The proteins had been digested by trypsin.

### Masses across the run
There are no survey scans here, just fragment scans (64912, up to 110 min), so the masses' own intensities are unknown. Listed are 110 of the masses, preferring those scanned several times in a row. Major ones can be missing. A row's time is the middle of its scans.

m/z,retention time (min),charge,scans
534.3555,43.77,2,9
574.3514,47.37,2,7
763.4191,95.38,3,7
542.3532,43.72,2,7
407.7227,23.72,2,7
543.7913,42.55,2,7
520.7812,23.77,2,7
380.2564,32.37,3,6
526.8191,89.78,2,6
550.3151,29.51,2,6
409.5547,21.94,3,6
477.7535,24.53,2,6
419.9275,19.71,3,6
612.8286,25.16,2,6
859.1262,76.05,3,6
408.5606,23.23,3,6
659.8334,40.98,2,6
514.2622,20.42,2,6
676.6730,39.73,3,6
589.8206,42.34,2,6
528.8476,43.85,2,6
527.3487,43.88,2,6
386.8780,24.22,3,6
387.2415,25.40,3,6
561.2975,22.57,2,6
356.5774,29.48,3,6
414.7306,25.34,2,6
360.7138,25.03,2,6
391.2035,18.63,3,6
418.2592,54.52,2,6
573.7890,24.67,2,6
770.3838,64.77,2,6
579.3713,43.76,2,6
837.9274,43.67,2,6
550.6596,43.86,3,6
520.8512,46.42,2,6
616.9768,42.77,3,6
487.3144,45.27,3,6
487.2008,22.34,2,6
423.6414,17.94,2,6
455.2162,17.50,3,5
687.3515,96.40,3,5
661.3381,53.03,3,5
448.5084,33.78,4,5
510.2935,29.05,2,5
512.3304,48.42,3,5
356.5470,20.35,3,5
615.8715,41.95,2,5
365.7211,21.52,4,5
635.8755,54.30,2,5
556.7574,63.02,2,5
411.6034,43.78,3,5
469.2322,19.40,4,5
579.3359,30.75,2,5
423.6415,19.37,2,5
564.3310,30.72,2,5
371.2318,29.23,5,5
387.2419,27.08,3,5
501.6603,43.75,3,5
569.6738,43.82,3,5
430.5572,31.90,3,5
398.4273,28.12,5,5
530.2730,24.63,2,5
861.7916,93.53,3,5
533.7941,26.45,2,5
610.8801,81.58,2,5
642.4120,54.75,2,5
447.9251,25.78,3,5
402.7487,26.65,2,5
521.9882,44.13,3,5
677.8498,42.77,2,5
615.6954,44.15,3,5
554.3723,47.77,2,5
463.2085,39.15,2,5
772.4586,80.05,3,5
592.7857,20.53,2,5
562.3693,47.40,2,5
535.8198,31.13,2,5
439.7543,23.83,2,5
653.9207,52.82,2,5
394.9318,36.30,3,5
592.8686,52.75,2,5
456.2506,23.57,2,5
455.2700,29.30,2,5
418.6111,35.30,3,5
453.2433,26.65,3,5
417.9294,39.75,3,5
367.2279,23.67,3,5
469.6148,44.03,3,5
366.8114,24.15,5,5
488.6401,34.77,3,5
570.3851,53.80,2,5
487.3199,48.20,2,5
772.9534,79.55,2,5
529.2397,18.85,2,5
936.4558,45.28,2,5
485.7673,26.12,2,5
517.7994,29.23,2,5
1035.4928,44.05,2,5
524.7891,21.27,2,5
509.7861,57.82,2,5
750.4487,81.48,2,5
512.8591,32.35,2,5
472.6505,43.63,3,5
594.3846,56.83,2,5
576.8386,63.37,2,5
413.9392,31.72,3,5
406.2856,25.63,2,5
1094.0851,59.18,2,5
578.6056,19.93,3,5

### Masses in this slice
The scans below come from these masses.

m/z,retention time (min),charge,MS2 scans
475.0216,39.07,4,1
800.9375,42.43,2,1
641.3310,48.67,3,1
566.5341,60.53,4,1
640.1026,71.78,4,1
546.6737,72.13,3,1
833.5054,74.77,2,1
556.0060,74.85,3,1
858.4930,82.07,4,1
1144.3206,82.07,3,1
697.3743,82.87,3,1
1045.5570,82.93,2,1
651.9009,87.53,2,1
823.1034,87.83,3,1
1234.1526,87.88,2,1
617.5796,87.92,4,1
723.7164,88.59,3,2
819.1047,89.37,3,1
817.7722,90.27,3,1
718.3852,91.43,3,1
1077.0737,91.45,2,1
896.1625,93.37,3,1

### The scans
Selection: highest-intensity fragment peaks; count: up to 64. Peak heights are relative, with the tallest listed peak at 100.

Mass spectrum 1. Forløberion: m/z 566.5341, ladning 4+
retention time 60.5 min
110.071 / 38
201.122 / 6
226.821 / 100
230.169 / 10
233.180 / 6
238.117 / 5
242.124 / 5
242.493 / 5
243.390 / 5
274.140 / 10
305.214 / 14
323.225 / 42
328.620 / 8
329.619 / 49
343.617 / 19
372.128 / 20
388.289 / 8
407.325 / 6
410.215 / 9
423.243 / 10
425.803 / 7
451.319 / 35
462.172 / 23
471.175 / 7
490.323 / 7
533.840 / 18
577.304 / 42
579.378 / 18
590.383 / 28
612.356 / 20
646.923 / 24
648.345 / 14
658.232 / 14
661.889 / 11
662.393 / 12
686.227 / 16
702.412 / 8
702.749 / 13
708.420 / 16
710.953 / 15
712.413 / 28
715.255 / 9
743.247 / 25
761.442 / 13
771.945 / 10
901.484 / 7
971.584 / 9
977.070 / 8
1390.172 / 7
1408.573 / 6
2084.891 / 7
Best hit: unassigned

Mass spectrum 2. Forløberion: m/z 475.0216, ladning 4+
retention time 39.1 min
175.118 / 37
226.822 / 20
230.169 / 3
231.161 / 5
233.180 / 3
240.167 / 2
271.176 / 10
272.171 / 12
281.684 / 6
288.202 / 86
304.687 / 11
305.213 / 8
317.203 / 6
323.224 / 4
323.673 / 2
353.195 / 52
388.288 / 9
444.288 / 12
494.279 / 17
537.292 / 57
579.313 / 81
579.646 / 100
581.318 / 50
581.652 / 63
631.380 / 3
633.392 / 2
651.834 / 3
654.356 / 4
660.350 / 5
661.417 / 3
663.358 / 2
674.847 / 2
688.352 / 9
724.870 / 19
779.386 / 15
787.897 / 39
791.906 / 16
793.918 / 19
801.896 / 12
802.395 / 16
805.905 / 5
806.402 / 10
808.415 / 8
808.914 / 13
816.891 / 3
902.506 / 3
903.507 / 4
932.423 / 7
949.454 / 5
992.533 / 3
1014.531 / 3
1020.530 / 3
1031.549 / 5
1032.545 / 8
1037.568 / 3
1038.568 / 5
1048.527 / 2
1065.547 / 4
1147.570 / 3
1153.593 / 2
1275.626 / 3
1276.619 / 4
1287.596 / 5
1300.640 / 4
Best hit: [+304.2071]-REDEDVK[+304.2071]EIR, very high, 99%
Peak identities: {"y2": 288.20, "b8³⁺": 537.29, "b3²⁺": 353.20, "y1": 175.12, "b7³⁺": 494.28, "y2-NH3": 271.18, "b3-NH3": 688.35, "whole tag": 305.21, "b5-NH3": 932.42, "b1²⁺": 231.16, "b5": 949.45, "y8²⁺": 654.36, "VK[+304.2071]E internal": 661.42, "a6": 1020.53, "b6": 1048.53}

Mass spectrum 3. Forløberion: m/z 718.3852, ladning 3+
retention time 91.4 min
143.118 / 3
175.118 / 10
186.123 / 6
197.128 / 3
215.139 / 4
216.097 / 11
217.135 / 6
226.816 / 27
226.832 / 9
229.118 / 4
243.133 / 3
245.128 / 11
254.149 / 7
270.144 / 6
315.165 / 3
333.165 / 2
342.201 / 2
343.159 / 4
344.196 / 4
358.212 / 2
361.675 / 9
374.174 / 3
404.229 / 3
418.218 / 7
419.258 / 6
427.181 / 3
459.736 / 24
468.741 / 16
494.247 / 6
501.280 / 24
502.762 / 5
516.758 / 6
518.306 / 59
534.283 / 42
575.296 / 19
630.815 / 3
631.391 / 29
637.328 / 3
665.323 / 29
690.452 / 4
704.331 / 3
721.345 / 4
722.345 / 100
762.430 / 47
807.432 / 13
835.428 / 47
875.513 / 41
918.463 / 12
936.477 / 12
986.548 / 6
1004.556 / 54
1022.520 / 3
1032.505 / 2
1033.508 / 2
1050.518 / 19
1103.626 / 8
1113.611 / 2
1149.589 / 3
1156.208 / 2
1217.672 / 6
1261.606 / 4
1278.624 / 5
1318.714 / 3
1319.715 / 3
Best hit: [+304.2071]-NDMGLTNVEIMIPFVR, very high, 99%
Peak identities: {"b4": 722.35, "y4": 518.31, "y8": 1004.56, "b5": 835.43, "y6": 762.43, "b2": 534.28, "y7": 875.51, "b3": 665.32, "y5": 631.39, "y4-NH3": 501.28, "b7": 1050.52, "a5": 807.43, "b6": 936.48, "b6-H2O": 918.46, "TN internal": 216.10, "PF internal": 245.13, "y1": 175.12, "y9": 1103.63, "PF-CO internal": 217.14, "y10": 1217.67, "y8-H2O": 986.55, "b1": 419.26, "b9": 1278.62, "PFV internal": 344.20, "VE internal": 229.12, "NVE internal": 343.16, "b9-NH3": 1261.61, "LT internal": 215.14, "EIM internal": 374.17, "EI internal": 243.13, "LT-H2O internal": 197.13, "TNV internal": 315.17, "y3-NH3": 404.23, "a3": 637.33, "y11 M+1": 1319.72, "b8": 1149.59, "a7": 1022.52, "y11": 1318.71, "b4-H2O": 704.33, "b7-H2O M+1": 1033.51, "b7-H2O": 1032.51, "IMI internal": 358.21, "VEI internal": 342.20}

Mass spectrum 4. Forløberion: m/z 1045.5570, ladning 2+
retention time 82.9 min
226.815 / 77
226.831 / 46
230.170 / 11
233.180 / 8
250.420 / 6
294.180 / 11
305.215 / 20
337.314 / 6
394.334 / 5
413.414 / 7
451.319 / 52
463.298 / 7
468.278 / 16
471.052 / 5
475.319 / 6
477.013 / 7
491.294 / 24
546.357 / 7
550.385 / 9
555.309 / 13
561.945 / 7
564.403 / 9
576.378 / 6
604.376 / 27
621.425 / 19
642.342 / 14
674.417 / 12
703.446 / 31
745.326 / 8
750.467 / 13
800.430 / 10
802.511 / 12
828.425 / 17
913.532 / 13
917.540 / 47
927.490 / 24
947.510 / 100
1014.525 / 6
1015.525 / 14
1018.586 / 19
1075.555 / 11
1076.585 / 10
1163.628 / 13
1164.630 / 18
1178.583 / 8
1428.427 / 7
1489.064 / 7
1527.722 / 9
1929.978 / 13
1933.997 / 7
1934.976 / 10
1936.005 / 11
Best hit: [+304.2071]-YSSWVSYYEGIK[+304.2071], very high, 99%
Peak identities: {"y1": 451.32, "b5": 927.49, "whole tag": 305.22, "y3": 621.43, "y7 M+1": 1164.63, "b4": 828.43, "b1": 468.28, "b3": 642.34, "b2": 555.31, "y4": 750.47, "y5": 913.53, "y7": 1163.63, "a4": 800.43, "y6": 1076.59, "y2": 564.40, "b6": 1014.53}

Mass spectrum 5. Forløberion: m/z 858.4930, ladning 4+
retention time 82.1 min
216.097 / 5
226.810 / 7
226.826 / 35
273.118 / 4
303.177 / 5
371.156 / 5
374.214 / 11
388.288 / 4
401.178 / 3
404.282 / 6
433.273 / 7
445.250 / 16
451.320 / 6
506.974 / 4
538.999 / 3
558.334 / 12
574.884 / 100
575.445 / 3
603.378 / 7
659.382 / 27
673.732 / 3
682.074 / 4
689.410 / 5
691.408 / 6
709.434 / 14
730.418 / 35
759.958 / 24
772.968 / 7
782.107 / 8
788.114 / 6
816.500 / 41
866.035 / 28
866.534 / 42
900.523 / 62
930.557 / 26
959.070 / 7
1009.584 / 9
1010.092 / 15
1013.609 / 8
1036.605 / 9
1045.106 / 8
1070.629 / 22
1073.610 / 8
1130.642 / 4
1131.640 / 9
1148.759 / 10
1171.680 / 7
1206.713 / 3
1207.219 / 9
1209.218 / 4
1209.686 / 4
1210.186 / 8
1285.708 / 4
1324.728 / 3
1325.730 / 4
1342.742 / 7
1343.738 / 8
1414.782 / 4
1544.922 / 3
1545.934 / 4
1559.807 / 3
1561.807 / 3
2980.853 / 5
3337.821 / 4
Best hit: [+304.2071]-QGLLK[+304.2071]PGDTIVEGTAGNTGIGLATLAAQR, very high, 99%
Peak identities: {"b5²⁺": 574.88, "y9": 900.52, "b11²⁺ M+1": 866.53, "b10²⁺": 816.50, "y7": 730.42, "b11²⁺": 866.04, "y6": 659.38, "b12²⁺": 930.56, "b9²⁺": 759.96, "y11": 1070.63, "y4": 445.25, "b14²⁺ M+1": 1010.09, "b8²⁺": 709.43, "y5": 558.33, "y3": 374.21, "b5": 1148.76, "b14²⁺": 1009.58, "y14 M+1": 1343.74, "y10": 1013.61, "b15²⁺": 1045.11, "b19²⁺ M+1": 1210.19, "b16²⁺": 1073.61, "b3": 603.38, "b13²⁺": 959.07, "y14": 1342.74, "y12": 1171.68, "b1": 433.27, "PGDT internal": 371.16, "NT internal": 216.10, "y2": 303.18, "b17²⁺": 1130.64, "b19²⁺": 1209.69, "y13": 1285.71, "y26²⁺": 1414.78, "y14-H2O M+1": 1325.73, "GNT internal": 273.12, "y14-H2O": 1324.73}

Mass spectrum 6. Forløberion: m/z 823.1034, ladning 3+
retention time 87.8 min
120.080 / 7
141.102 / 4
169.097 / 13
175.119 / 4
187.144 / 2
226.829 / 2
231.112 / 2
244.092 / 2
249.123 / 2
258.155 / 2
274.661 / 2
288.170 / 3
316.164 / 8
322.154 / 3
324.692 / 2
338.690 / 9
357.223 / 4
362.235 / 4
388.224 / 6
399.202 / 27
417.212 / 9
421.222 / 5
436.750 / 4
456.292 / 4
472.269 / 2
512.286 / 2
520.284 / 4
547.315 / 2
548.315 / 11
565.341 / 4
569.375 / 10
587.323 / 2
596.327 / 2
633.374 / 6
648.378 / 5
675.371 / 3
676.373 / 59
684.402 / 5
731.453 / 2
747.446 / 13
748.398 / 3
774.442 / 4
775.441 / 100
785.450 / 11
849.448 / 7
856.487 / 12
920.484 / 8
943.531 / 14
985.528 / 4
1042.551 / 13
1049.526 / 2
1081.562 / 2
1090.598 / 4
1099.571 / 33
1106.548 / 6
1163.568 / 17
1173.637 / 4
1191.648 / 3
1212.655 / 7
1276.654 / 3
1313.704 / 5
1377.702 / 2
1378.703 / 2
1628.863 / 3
Best hit: [+304.2071]-GWQVPAFTLGGEATDIVVM[+15.9949]R, very high, 99%
Peak identities: {"b4": 775.44, "b3": 676.37, "y11-CH4SO": 1099.57, "y11": 1163.57, "b6": 943.53, "a4": 747.45, "PA internal": 169.10, "y10-CH4SO": 1042.55, "y8-CH4SO": 856.49, "b2": 548.32, "y7-CH4SO": 785.45, "y5-CH4SO": 569.38, "PAFT internal": 417.21, "PAF internal": 316.16, "y8": 920.48, "y7": 849.45, "y12-CH4SO": 1212.66, "immonium F": 120.08, "y10": 1106.55, "y5": 633.37, "y6-CH4SO": 684.40, "y3": 421.22, "a3": 648.38, "y13-CH4SO": 1313.70, "b7": 1090.60, "y4-CH4SO": 456.29, "b8-H2O": 1173.64, "y9-CH4SO": 985.53, "PA-CO internal": 141.10, "y3-CH4SO": 357.22, "b1": 362.24, "y1": 175.12, "y12": 1276.65, "y6": 748.40, "y2": 322.15, "b8": 1191.65, "y16-CH4SO": 1628.86, "y9": 1049.53, "FT internal": 249.12, "y13": 1377.70, "y13 M+1": 1378.70, "y2-CH4SO": 258.16, "FT-H2O internal": 231.11, "GGE internal": 244.09}

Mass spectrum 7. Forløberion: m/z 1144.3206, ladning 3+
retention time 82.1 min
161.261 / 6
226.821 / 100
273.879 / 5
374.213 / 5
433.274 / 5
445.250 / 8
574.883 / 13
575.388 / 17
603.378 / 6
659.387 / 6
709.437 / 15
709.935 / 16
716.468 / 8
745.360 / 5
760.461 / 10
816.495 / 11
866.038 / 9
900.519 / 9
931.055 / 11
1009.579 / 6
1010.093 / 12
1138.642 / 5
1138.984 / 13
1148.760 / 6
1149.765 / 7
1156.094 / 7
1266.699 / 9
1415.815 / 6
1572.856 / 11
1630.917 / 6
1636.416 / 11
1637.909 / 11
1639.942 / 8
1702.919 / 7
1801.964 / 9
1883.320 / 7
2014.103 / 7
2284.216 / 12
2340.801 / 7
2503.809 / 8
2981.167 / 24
The same neutral mass as scan 5, in a different charge state and at about the same time. Shared peaks include that scan's b8²⁺, b10²⁺, b11²⁺, b14²⁺, y3, y4, y6 and y9.
Best hit: [+304.2071]-QGLLK[+304.2071]PGDTIVEGTAGNTGIGLATLAAQR, high, 90%
Peak identities: {"a3": 575.39, "b8²⁺ M+1": 709.94, "b8²⁺": 709.44, "prec-NH3³⁺ M+1": 1138.98, "b5²⁺": 574.88, "b10²⁺": 816.50, "b11²⁺": 866.04, "y9": 900.52, "y4": 445.25, "b4": 716.47, "b5 M+1": 1149.77, "y21": 2014.10, "b5": 1148.76, "y6": 659.39, "b3": 603.38, "b14²⁺": 1009.58, "b1": 433.27, "prec-NH3³⁺": 1138.64, "y3": 374.21}

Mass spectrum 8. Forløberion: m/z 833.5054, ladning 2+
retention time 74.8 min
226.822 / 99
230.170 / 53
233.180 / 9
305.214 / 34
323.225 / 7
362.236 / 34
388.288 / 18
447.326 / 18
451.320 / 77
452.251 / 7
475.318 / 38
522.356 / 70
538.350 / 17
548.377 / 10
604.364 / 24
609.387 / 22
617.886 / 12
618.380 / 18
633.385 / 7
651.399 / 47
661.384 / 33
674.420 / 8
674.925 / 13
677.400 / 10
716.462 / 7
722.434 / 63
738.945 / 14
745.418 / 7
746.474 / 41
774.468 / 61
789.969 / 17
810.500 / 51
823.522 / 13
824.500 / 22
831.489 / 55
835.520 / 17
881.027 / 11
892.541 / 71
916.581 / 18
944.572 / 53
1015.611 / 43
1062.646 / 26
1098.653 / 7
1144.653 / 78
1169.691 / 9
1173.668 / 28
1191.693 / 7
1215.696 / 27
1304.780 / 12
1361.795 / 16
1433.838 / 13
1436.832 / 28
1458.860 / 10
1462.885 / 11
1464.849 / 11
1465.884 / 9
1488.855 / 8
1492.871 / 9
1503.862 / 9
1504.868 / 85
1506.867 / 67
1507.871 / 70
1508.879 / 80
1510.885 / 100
Best hit: [+304.2071]-GLT[+27.9949]GLGLAEAK[+304.2071], high, 90%
Peak identities: {"b9": 1144.65, "y1": 451.32, "y6": 892.54, "y2": 522.36, "y4": 722.43, "b5": 774.47, "b6": 831.49, "b7": 944.57, "y3": 651.40, "b8": 1015.61, "a5": 746.47, "b2": 475.32, "b1": 362.24, "whole tag": 305.21, "b4": 661.38, "b10": 1215.70, "y8": 1062.65, "b3": 604.36, "prec-H2O²⁺": 824.50, "a2": 447.33, "a7": 916.58, "y5": 835.52, "y10": 1304.78, "y9": 1191.69, "y3-H2O": 633.39}

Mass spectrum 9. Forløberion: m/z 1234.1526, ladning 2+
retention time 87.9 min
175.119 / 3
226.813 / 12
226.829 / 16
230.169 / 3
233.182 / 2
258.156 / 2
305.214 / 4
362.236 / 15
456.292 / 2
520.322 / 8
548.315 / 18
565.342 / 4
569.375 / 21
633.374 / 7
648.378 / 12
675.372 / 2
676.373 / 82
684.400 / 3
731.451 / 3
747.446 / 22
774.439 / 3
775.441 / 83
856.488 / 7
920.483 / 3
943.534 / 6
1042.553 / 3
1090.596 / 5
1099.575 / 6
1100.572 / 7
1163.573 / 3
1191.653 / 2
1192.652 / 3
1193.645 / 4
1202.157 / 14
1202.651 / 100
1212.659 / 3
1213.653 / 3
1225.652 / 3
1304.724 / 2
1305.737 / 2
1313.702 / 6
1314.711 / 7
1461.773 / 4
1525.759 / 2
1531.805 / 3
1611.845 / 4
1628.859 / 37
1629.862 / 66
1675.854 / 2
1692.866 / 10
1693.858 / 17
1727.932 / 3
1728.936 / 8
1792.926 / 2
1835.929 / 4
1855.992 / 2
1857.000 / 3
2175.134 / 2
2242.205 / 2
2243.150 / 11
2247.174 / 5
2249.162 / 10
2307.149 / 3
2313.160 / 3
Same neutral mass as scan 6, in a different charge state and at about the same time. Shared peaks include that scan's b4, b6, b7, b8, y1, y5, y8 and y11.
Best hit: [+304.2071]-GWQVPAFTLGGEATDIVVM[+15.9949]R, very high, 99%
Peak identities: {"b4": 775.44, "b3": 676.37, "y16-CH4SO M+1": 1629.86, "y16-CH4SO": 1628.86, "a4": 747.45, "y5-CH4SO": 569.38, "b2": 548.32, "y16 M+1": 1693.86, "b1": 362.24, "prec-CH4SO²⁺": 1202.16, "a3": 648.38, "y16": 1692.87, "a2": 520.32, "y5": 633.37, "y13-CH4SO M+1": 1314.71, "y11-CH4SO M+1": 1100.57, "y8-CH4SO": 856.49, "b6": 943.53, "y13-CH4SO": 1313.70, "y11-CH4SO": 1099.58, "b7": 1090.60, "whole tag": 305.21, "y12-CH4SO M+1": 1213.65, "y11": 1163.57, "y12-CH4SO": 1212.66, "y17-CH4SO": 1727.93, "y1": 175.12, "y8": 920.48, "y18-CH4SO M+1": 1857.00, "y15-CH4SO": 1531.81, "b8 M+1": 1192.65, "prec-NH3²⁺": 1225.65, "y6-CH4SO": 684.40, "y10-CH4SO": 1042.55, "b8": 1191.65, "y4-CH4SO": 456.29, "b9 M+1": 1305.74, "b9": 1304.72, "y18-CH4SO": 1855.99, "y16-NH3": 1675.85, "y2-CH4SO": 258.16}

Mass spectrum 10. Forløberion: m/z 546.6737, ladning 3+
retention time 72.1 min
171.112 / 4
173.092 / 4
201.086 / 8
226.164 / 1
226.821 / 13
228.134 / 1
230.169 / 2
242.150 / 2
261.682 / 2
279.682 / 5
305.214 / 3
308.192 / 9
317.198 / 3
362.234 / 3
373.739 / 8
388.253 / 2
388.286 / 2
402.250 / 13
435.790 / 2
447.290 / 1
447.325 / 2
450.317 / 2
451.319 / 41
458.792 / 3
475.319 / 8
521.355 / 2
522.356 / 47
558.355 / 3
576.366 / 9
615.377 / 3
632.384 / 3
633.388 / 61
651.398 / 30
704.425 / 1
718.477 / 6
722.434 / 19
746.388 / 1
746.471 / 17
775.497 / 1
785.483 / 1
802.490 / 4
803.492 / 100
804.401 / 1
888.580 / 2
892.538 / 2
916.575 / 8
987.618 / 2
Relative to scan 8, the neutral mass is about 28.00 Da lighter. Shared peaks include scan 8's b1, b2, y1, y2, y3, y4 and y6. Shifted by that mass: scan 8's b3 to 576.37, b4 to 633.39, b5 to 746.47, b6 to 803.49, b7 to 916.58.
Best hit: [+304.2071]-GLTGLGLAEAK[+304.2071], very high, 99%
Peak identities: {"b6": 803.49, "b4": 633.39, "y2": 522.36, "y1": 451.32, "y3": 651.40, "y4": 722.43, "b5": 746.47, "b3": 576.37, "AE internal": 201.09, "b2": 475.32, "b7": 916.58, "a5": 718.48, "AE-CO internal": 173.09, "GL internal": 171.11, "b1": 362.23, "y3-H2O²⁺": 317.20, "b4-H2O": 615.38, "whole tag": 305.21, "b3-H2O": 558.36, "a7": 888.58, "b8": 987.62, "GLA internal": 242.15, "a2": 447.33, "y2²⁺": 261.68, "y6": 892.54, "a6": 775.50, "GLG internal": 228.13, "b6-H2O": 785.48, "y4-H2O": 704.43, "y1²⁺": 226.16}

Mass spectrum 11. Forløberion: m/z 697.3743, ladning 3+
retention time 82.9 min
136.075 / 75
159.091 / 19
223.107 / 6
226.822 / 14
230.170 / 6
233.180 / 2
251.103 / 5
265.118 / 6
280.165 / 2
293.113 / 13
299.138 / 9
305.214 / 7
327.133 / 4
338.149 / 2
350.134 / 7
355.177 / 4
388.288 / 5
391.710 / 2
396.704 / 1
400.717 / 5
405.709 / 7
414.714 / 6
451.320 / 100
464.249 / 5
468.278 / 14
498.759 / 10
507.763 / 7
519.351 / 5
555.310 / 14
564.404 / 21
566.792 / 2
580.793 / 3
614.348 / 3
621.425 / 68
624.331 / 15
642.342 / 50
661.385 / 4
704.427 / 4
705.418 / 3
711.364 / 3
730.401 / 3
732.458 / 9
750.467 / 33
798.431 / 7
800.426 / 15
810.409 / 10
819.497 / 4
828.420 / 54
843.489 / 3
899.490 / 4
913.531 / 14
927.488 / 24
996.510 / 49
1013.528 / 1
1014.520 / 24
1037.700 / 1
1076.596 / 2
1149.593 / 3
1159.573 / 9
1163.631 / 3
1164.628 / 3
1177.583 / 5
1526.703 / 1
The same neutral mass as scan 4, in a different charge state and at about the same time. Recurring here: that scan's b6, y1, y2, y3, y4, y5, y6 and y7.
Best hit: [+304.2071]-YSSWVSYYEGIK[+304.2071], very high, 99%
Peak identities: {"y1": 451.32, "immonium Y": 136.08, "y3": 621.43, "b4": 828.42, "b3": 642.34, "b6-H2O": 996.51, "y4": 750.47, "b5": 927.49, "b6": 1014.52, "y2": 564.40, "immonium W": 159.09, "a4": 800.43, "b3-H2O": 624.33, "y5": 913.53, "b1": 468.28, "b2": 555.31, "YE internal": 293.11, "b4-H2O": 810.41, "YY-CO internal": 299.14, "y4-H2O": 732.46, "b7-H2O": 1159.57, "YEG internal": 350.13, "whole tag": 305.21, "SY-CO internal": 223.11, "YE-CO internal": 265.12, "SY internal": 251.10, "b7": 1177.58, "YY internal": 327.13, "a5": 899.49, "a7": 1149.59, "a3": 614.35, "y7 M+1": 1164.63, "y7": 1163.63, "y6": 1076.60, "b10": 1526.70}

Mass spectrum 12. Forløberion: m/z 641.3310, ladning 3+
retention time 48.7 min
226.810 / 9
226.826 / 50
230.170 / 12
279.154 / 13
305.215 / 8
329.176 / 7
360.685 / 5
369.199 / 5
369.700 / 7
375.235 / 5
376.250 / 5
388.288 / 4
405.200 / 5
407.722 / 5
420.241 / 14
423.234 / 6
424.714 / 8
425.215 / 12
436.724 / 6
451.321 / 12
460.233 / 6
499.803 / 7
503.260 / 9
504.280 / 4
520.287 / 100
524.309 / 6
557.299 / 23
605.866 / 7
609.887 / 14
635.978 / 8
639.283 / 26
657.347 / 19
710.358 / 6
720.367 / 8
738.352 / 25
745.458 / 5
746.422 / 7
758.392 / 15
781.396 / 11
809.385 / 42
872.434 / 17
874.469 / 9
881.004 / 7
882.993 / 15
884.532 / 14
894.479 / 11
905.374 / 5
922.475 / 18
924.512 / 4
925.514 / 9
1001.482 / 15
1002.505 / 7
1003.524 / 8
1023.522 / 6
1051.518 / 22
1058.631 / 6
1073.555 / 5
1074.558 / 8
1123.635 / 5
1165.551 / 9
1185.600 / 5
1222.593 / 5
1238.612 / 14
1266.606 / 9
Best hit: [+304.2071]-DHYQAQEQLESLR with an M+1 precursor, high, 85%
Peak identities: {"b2": 557.30, "b1": 420.24, "b2²⁺": 279.15, "b4²⁺ M+1": 425.22, "y7": 874.47, "whole tag": 305.22, "b4²⁺": 424.71, "b3": 720.37, "y9 M+1": 1074.56, "b5²⁺": 460.23, "y9": 1073.56, "b3²⁺": 360.69, "y3": 375.24, "y4": 504.28}

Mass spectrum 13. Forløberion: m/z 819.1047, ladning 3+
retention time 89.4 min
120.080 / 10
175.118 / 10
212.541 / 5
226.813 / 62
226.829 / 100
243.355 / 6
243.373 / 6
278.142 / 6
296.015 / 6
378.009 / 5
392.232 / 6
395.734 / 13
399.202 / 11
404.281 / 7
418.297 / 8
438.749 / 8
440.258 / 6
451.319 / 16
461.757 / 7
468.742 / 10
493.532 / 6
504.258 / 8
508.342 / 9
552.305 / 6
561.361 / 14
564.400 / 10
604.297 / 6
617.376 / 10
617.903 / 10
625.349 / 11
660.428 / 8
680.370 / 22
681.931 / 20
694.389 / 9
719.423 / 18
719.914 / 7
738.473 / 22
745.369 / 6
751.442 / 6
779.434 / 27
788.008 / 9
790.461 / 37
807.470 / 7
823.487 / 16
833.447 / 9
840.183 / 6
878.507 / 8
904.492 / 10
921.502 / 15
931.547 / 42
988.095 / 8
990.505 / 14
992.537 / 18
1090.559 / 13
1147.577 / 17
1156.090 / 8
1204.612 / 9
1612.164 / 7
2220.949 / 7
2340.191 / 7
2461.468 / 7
Best hit: [+304.2071]-GW[+3.9949]QVPAFTLGGEATDIVVMR, low, 40%
Peak identities: {"b4": 779.43, "b3": 680.37, "y11": 1147.58, "y10": 1090.56, "y5": 617.38, "immonium F": 120.08, "y1": 175.12, "y8": 904.49, "y7": 833.45, "a4": 751.44, "b2": 552.31}

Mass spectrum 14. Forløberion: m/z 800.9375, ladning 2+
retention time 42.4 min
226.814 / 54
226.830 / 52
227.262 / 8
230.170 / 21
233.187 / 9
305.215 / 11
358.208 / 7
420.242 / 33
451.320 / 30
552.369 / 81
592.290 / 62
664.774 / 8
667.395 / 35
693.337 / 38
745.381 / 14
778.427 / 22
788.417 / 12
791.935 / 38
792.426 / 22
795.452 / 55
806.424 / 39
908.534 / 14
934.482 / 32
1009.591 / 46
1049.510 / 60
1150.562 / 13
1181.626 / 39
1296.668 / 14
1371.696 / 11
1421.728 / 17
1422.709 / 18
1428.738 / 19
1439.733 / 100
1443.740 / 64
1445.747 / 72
Best hit: [+304.2071]-DGDTIQDTK[+304.2071], very high, 99%
Peak identities: {"y2": 552.37, "b3": 592.29, "b7": 1049.51, "y4": 795.45, "y6": 1009.59, "b5": 806.42, "y8": 1181.63, "b4": 693.34, "prec-H2O²⁺": 791.94, "y3": 667.40, "b1": 420.24, "b6": 934.48, "y1": 451.32, "y4-NH3": 778.43, "prec-NH3²⁺": 792.43, "y5": 908.53, "b8": 1150.56, "b5-H2O": 788.42, "whole tag": 305.22}

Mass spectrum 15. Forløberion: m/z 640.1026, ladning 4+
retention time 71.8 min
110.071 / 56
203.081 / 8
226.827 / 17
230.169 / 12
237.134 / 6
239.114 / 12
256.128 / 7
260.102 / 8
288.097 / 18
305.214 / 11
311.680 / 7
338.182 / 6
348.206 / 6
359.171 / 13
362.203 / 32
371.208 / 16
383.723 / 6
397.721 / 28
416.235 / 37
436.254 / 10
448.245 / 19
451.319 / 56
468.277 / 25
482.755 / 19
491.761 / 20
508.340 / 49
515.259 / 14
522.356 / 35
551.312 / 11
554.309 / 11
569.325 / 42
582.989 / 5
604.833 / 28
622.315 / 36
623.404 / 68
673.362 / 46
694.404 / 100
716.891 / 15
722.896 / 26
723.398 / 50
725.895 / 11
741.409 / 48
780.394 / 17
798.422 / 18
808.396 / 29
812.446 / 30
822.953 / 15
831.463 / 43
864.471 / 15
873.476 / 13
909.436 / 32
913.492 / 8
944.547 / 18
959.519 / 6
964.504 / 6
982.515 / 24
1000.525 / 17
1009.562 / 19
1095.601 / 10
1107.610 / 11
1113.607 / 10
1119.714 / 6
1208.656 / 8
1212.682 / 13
Best hit: [+304.2071]-YTATATSLVHTYLHGEGK[+304.2071], very high, 99%
Peak identities: {"y4": 694.40, "y1": 451.32, "immonium H": 110.07, "b4-H2O": 723.40, "y2": 508.34, "b4": 741.41, "y9²⁺": 673.36, "y5": 831.46, "b2": 569.33, "y5²⁺": 416.24, "b5": 812.45, "y8²⁺": 604.83, "y10²⁺": 722.90, "b1": 468.28, "b7-H2O": 982.52, "y6": 944.55, "b12-H2O²⁺": 798.42, "b7": 1000.53, "y12²⁺": 822.95, "b11-H2O²⁺": 716.89, "y13-H2O²⁺": 864.47, "HTYL internal": 515.26, "y13²⁺": 873.48, "b9": 1212.68, "HT internal": 239.11, "b11²⁺": 725.90, "y7²⁺": 554.31, "y7": 1107.61, "b2-H2O": 551.31, "whole tag": 305.21, "b8": 1113.61, "b8-H2O": 1095.60, "b6": 913.49, "y8": 1208.66, "VH internal": 237.13, "y15²⁺": 959.52, "VHT internal": 338.18}

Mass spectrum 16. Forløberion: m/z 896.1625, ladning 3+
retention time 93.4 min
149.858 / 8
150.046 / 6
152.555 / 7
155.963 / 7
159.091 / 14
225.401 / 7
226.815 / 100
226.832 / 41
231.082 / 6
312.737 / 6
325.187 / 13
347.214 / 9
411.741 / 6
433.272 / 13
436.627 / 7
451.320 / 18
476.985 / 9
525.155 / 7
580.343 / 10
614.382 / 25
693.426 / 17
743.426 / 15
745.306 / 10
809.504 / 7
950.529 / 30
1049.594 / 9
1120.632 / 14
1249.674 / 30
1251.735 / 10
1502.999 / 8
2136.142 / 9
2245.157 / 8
Best hit: [+304.2071]-QFLEQVAEWPVQALEYK[+304.2071], very high, 99%
Peak identities: {"b5": 950.53, "b8": 1249.67, "y2": 614.38, "y1": 451.32, "b3": 693.43, "y3": 743.43, "b7": 1120.63, "immonium W": 159.09, "PVQ internal": 325.19, "b1": 433.27, "y8": 1251.74, "b2": 580.34, "b6": 1049.59}

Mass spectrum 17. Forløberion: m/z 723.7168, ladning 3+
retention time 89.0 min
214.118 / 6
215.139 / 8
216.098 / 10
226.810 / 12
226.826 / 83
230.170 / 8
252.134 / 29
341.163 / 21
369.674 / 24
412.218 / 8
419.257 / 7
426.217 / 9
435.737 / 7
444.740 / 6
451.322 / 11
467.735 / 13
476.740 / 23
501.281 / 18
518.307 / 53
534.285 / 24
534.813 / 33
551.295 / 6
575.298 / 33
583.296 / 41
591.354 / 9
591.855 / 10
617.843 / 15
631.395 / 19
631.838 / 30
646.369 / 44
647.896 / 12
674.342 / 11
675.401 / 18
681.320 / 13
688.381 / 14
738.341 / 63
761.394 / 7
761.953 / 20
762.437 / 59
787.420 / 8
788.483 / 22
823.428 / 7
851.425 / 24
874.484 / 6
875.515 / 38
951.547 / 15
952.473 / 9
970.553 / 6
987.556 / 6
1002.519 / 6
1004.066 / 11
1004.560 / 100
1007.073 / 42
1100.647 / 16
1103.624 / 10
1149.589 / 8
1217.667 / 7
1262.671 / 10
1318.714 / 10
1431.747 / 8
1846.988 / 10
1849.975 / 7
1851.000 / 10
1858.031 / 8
Compared with scan 3, the neutral mass is about 15.99 Da heavier. Recurring here: scan 3's y4, y5, y6, y7, y8, y9, y10 and y11. Shifted by that mass: that scan's b3 to 681.32, b4 to 738.34, b5 to 851.43, b6 to 952.47.
Best hit: [+304.2071]-NDM[+15.9949]GLTNVEIMIPFVR, very high, 99%
Peak identities: {"y8": 1004.56, "b4": 738.34, "y6": 762.44, "y4": 518.31, "y7": 875.52, "b5": 851.43, "b2": 534.29, "y5": 631.40, "y4-NH3": 501.28, "b3": 681.32, "b4-CH4SO": 674.34, "y9": 1103.62, "y11": 1318.71, "b6": 952.47, "y10": 1217.67, "b1": 419.26, "a5": 823.43, "b7-CH4SO": 1002.52}

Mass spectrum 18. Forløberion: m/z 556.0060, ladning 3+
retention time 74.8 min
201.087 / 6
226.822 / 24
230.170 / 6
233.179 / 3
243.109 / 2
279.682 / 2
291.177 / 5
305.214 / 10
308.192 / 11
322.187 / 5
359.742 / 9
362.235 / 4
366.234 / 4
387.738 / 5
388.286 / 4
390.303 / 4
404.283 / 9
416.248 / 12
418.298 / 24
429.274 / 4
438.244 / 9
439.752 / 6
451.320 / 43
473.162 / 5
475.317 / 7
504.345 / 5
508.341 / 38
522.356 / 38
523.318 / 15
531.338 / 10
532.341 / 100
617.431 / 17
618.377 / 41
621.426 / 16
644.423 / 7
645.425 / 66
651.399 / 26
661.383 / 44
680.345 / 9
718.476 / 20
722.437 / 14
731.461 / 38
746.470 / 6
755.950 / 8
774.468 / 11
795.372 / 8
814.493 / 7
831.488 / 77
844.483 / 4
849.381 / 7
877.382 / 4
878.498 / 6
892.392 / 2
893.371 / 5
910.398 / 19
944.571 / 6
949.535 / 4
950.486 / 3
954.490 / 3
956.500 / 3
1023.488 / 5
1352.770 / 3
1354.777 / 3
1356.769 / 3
Same neutral mass as scan 8, in a different charge state and at about the same time. Shared peaks include scan 8's b4, b5, b6, b7, y1, y2, y3 and y4.
Best hit: [+304.2071]-GLT[+27.9949]GLGLAEAK[+304.2071], high, 85%
Peak identities: {"b6": 831.49, "b4": 661.38, "y1": 451.32, "y2": 522.36, "y3": 651.40, "y8-NH3²⁺": 523.32, "y4": 722.44, "b5": 774.47, "whole tag": 305.21, "b2": 475.32, "b7": 944.57, "a5": 746.47, "y2-H2O": 504.35, "b1": 362.24}

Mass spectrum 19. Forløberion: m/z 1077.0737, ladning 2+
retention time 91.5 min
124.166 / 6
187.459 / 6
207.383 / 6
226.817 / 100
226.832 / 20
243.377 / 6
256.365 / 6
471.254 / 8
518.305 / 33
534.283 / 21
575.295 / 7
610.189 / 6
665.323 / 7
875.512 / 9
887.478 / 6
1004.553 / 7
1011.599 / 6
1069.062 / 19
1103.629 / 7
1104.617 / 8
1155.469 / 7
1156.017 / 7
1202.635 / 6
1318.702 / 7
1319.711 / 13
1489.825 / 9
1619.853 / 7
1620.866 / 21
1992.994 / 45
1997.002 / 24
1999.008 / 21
The same neutral mass as scan 3, in a different charge state and at about the same time. The peaks in common include that scan's b2, b3, y4, y7, y8, y9 and y11.
Best hit: [+304.2071]-NDMGLTNVEIMIPFVR, high, 90%
Peak identities: {"y4": 518.31, "b2": 534.28, "y7": 875.51, "y11": 1318.70, "b3": 665.32, "y9": 1103.63, "y8": 1004.55, "y14": 1619.85}

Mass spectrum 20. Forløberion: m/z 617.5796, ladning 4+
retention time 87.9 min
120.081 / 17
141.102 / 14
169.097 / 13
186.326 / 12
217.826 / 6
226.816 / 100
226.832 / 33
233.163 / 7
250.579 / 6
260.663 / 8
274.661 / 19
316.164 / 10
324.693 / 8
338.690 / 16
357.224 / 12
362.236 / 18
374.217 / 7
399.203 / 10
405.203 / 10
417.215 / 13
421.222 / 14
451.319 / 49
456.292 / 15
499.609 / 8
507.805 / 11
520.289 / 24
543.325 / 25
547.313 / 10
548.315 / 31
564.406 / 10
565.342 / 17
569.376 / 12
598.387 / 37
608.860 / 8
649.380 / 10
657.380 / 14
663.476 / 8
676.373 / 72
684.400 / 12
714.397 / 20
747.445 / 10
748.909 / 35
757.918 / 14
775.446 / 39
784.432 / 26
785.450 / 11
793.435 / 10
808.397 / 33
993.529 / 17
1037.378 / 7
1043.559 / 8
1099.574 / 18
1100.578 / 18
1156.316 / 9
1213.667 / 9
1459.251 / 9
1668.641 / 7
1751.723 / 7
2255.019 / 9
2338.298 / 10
Same neutral mass as scan 6, at another charge and at about the same time. Shared peaks include scan 6's b1, b2, b3, b4 and y3.
Best hit: [+304.2071]-GWQVPAFTLGGEATDIVVM[+15.9949]R, high, 90%
Peak identities: {"b3": 676.37, "b4": 775.45, "b2": 548.32, "y4": 520.29, "y11-CH4SO M+1": 1100.58, "b1": 362.24, "y11-CH4SO": 1099.57, "immonium F": 120.08, "y4-CH4SO": 456.29, "y3": 421.22, "PAFT internal": 417.22, "y6-CH4SO": 684.40, "y5-CH4SO": 569.38, "y3-CH4SO": 357.22, "y7-CH4SO": 785.45, "PAF internal": 316.16, "a4": 747.45}

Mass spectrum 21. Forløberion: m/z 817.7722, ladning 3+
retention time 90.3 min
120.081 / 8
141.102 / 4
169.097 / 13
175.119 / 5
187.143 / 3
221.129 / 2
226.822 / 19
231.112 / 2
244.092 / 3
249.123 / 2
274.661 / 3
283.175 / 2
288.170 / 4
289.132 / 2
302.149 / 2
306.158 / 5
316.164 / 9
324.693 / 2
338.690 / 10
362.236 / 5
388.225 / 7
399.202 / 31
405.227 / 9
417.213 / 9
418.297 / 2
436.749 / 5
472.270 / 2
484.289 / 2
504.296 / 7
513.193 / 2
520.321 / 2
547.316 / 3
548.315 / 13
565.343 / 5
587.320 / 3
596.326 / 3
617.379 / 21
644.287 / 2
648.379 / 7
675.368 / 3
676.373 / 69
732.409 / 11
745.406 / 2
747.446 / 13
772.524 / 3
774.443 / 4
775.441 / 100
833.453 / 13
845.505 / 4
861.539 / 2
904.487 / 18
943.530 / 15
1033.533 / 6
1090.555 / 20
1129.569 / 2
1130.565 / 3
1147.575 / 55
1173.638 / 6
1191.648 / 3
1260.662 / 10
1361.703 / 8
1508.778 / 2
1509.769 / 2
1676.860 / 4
Compared with scan 6, the neutral mass is about 15.99 Da lighter. Recurring here: that scan's b1, b2, b3, b4, b6, b8 and y1. Shifted by that mass: scan 6's y2 to 306.16, y3 to 405.23, y5 to 617.38, y6 to 732.41, y7 to 833.45.
Best hit: [+304.2071]-GWQVPAFTLGGEATDIVVMR, very high, 99%
Peak identities: {"b4": 775.44, "b3": 676.37, "y11": 1147.58, "y5": 617.38, "y10": 1090.56, "y8": 904.49, "b6": 943.53, "a4": 747.45, "y7": 833.45, "PA internal": 169.10, "b2": 548.32, "y6": 732.41, "y12": 1260.66, "y3": 405.23, "PAFT internal": 417.21, "PAF internal": 316.16, "y13": 1361.70, "immonium F": 120.08, "y4": 504.30, "a3": 648.38, "y9": 1033.53, "b8-H2O": 1173.64, "y2": 306.16, "b1": 362.24, "y1": 175.12, "PA-CO internal": 141.10, "y16": 1676.86, "b8": 1191.65, "PAFTLG internal": 587.32, "GGE internal": 244.09, "y11-H2O M+1": 1130.57, "a2": 520.32, "y11-H2O": 1129.57, "FT internal": 249.12, "y2-NH3": 289.13, "y14 M+1": 1509.77, "y14": 1508.78, "FT-CO internal": 221.13, "FT-H2O internal": 231.11}

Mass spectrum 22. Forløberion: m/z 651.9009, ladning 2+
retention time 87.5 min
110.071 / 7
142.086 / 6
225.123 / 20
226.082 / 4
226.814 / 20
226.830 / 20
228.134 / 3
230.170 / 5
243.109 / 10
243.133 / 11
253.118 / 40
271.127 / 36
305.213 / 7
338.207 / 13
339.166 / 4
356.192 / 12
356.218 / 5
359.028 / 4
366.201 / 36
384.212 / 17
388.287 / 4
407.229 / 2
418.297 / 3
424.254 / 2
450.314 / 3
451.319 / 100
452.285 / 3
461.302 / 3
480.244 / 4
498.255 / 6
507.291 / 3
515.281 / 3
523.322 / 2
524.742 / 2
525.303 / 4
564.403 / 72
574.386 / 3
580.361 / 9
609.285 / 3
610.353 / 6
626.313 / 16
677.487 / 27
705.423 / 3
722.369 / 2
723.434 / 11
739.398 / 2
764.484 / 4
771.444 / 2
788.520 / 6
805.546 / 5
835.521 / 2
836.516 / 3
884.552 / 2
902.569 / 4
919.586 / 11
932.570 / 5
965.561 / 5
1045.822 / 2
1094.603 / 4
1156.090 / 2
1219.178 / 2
Best hit: [+42.0106]-NELVQILK[+304.2071], very high, 98%
Peak identities: {"y1": 451.32, "y2": 564.40, "y3": 677.49, "b5": 626.31, "whole tag": 305.21, "y4-NH3": 788.52, "b4": 498.26, "y4": 805.55, "b4-H2O": 480.24, "b5-NH3": 609.29, "b6-NH3": 722.37, "b6": 739.40}

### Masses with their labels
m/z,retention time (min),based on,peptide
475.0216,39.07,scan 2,[+304.2071]-REDEDVK[+304.2071]EIR
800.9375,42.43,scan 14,[+304.2071]-DGDTIQDTK[+304.2071]
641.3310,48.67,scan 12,[+304.2071]-DHYQAQEQLESLR with an M+1 precursor
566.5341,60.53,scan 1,unknown
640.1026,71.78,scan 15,[+304.2071]-YTATATSLVHTYLHGEGK[+304.2071]
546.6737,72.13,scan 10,[+304.2071]-GLTGLGLAEAK[+304.2071]
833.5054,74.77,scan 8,[+304.2071]-GLT[+27.9949]GLGLAEAK[+304.2071]
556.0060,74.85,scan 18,[+304.2071]-GLT[+27.9949]GLGLAEAK[+304.2071]
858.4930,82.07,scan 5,[+304.2071]-QGLLK[+304.2071]PGDTIVEGTAGNTGIGLATLAAQR
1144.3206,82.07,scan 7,[+304.2071]-QGLLK[+304.2071]PGDTIVEGTAGNTGIGLATLAAQR
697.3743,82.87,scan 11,[+304.2071]-YSSWVSYYEGIK[+304.2071]
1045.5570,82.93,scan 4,[+304.2071]-YSSWVSYYEGIK[+304.2071]
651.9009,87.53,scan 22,[+42.0106]-NELVQILK[+304.2071]
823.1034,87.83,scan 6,[+304.2071]-GWQVPAFTLGGEATDIVVM[+15.9949]R
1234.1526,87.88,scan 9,[+304.2071]-GWQVPAFTLGGEATDIVVM[+15.9949]R
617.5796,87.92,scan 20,[+304.2071]-GWQVPAFTLGGEATDIVVM[+15.9949]R
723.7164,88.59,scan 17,[+304.2071]-NDM[+15.9949]GLTNVEIMIPFVR
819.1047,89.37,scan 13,[+304.2071]-GW[+3.9949]QVPAFTLGGEATDIVVMR (only a guess)
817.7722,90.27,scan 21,[+304.2071]-GWQVPAFTLGGEATDIVVMR
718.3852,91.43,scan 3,[+304.2071]-NDMGLTNVEIMIPFVR
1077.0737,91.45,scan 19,[+304.2071]-NDMGLTNVEIMIPFVR
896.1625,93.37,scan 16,[+304.2071]-QFLEQVAEWPVQALEYK[+304.2071]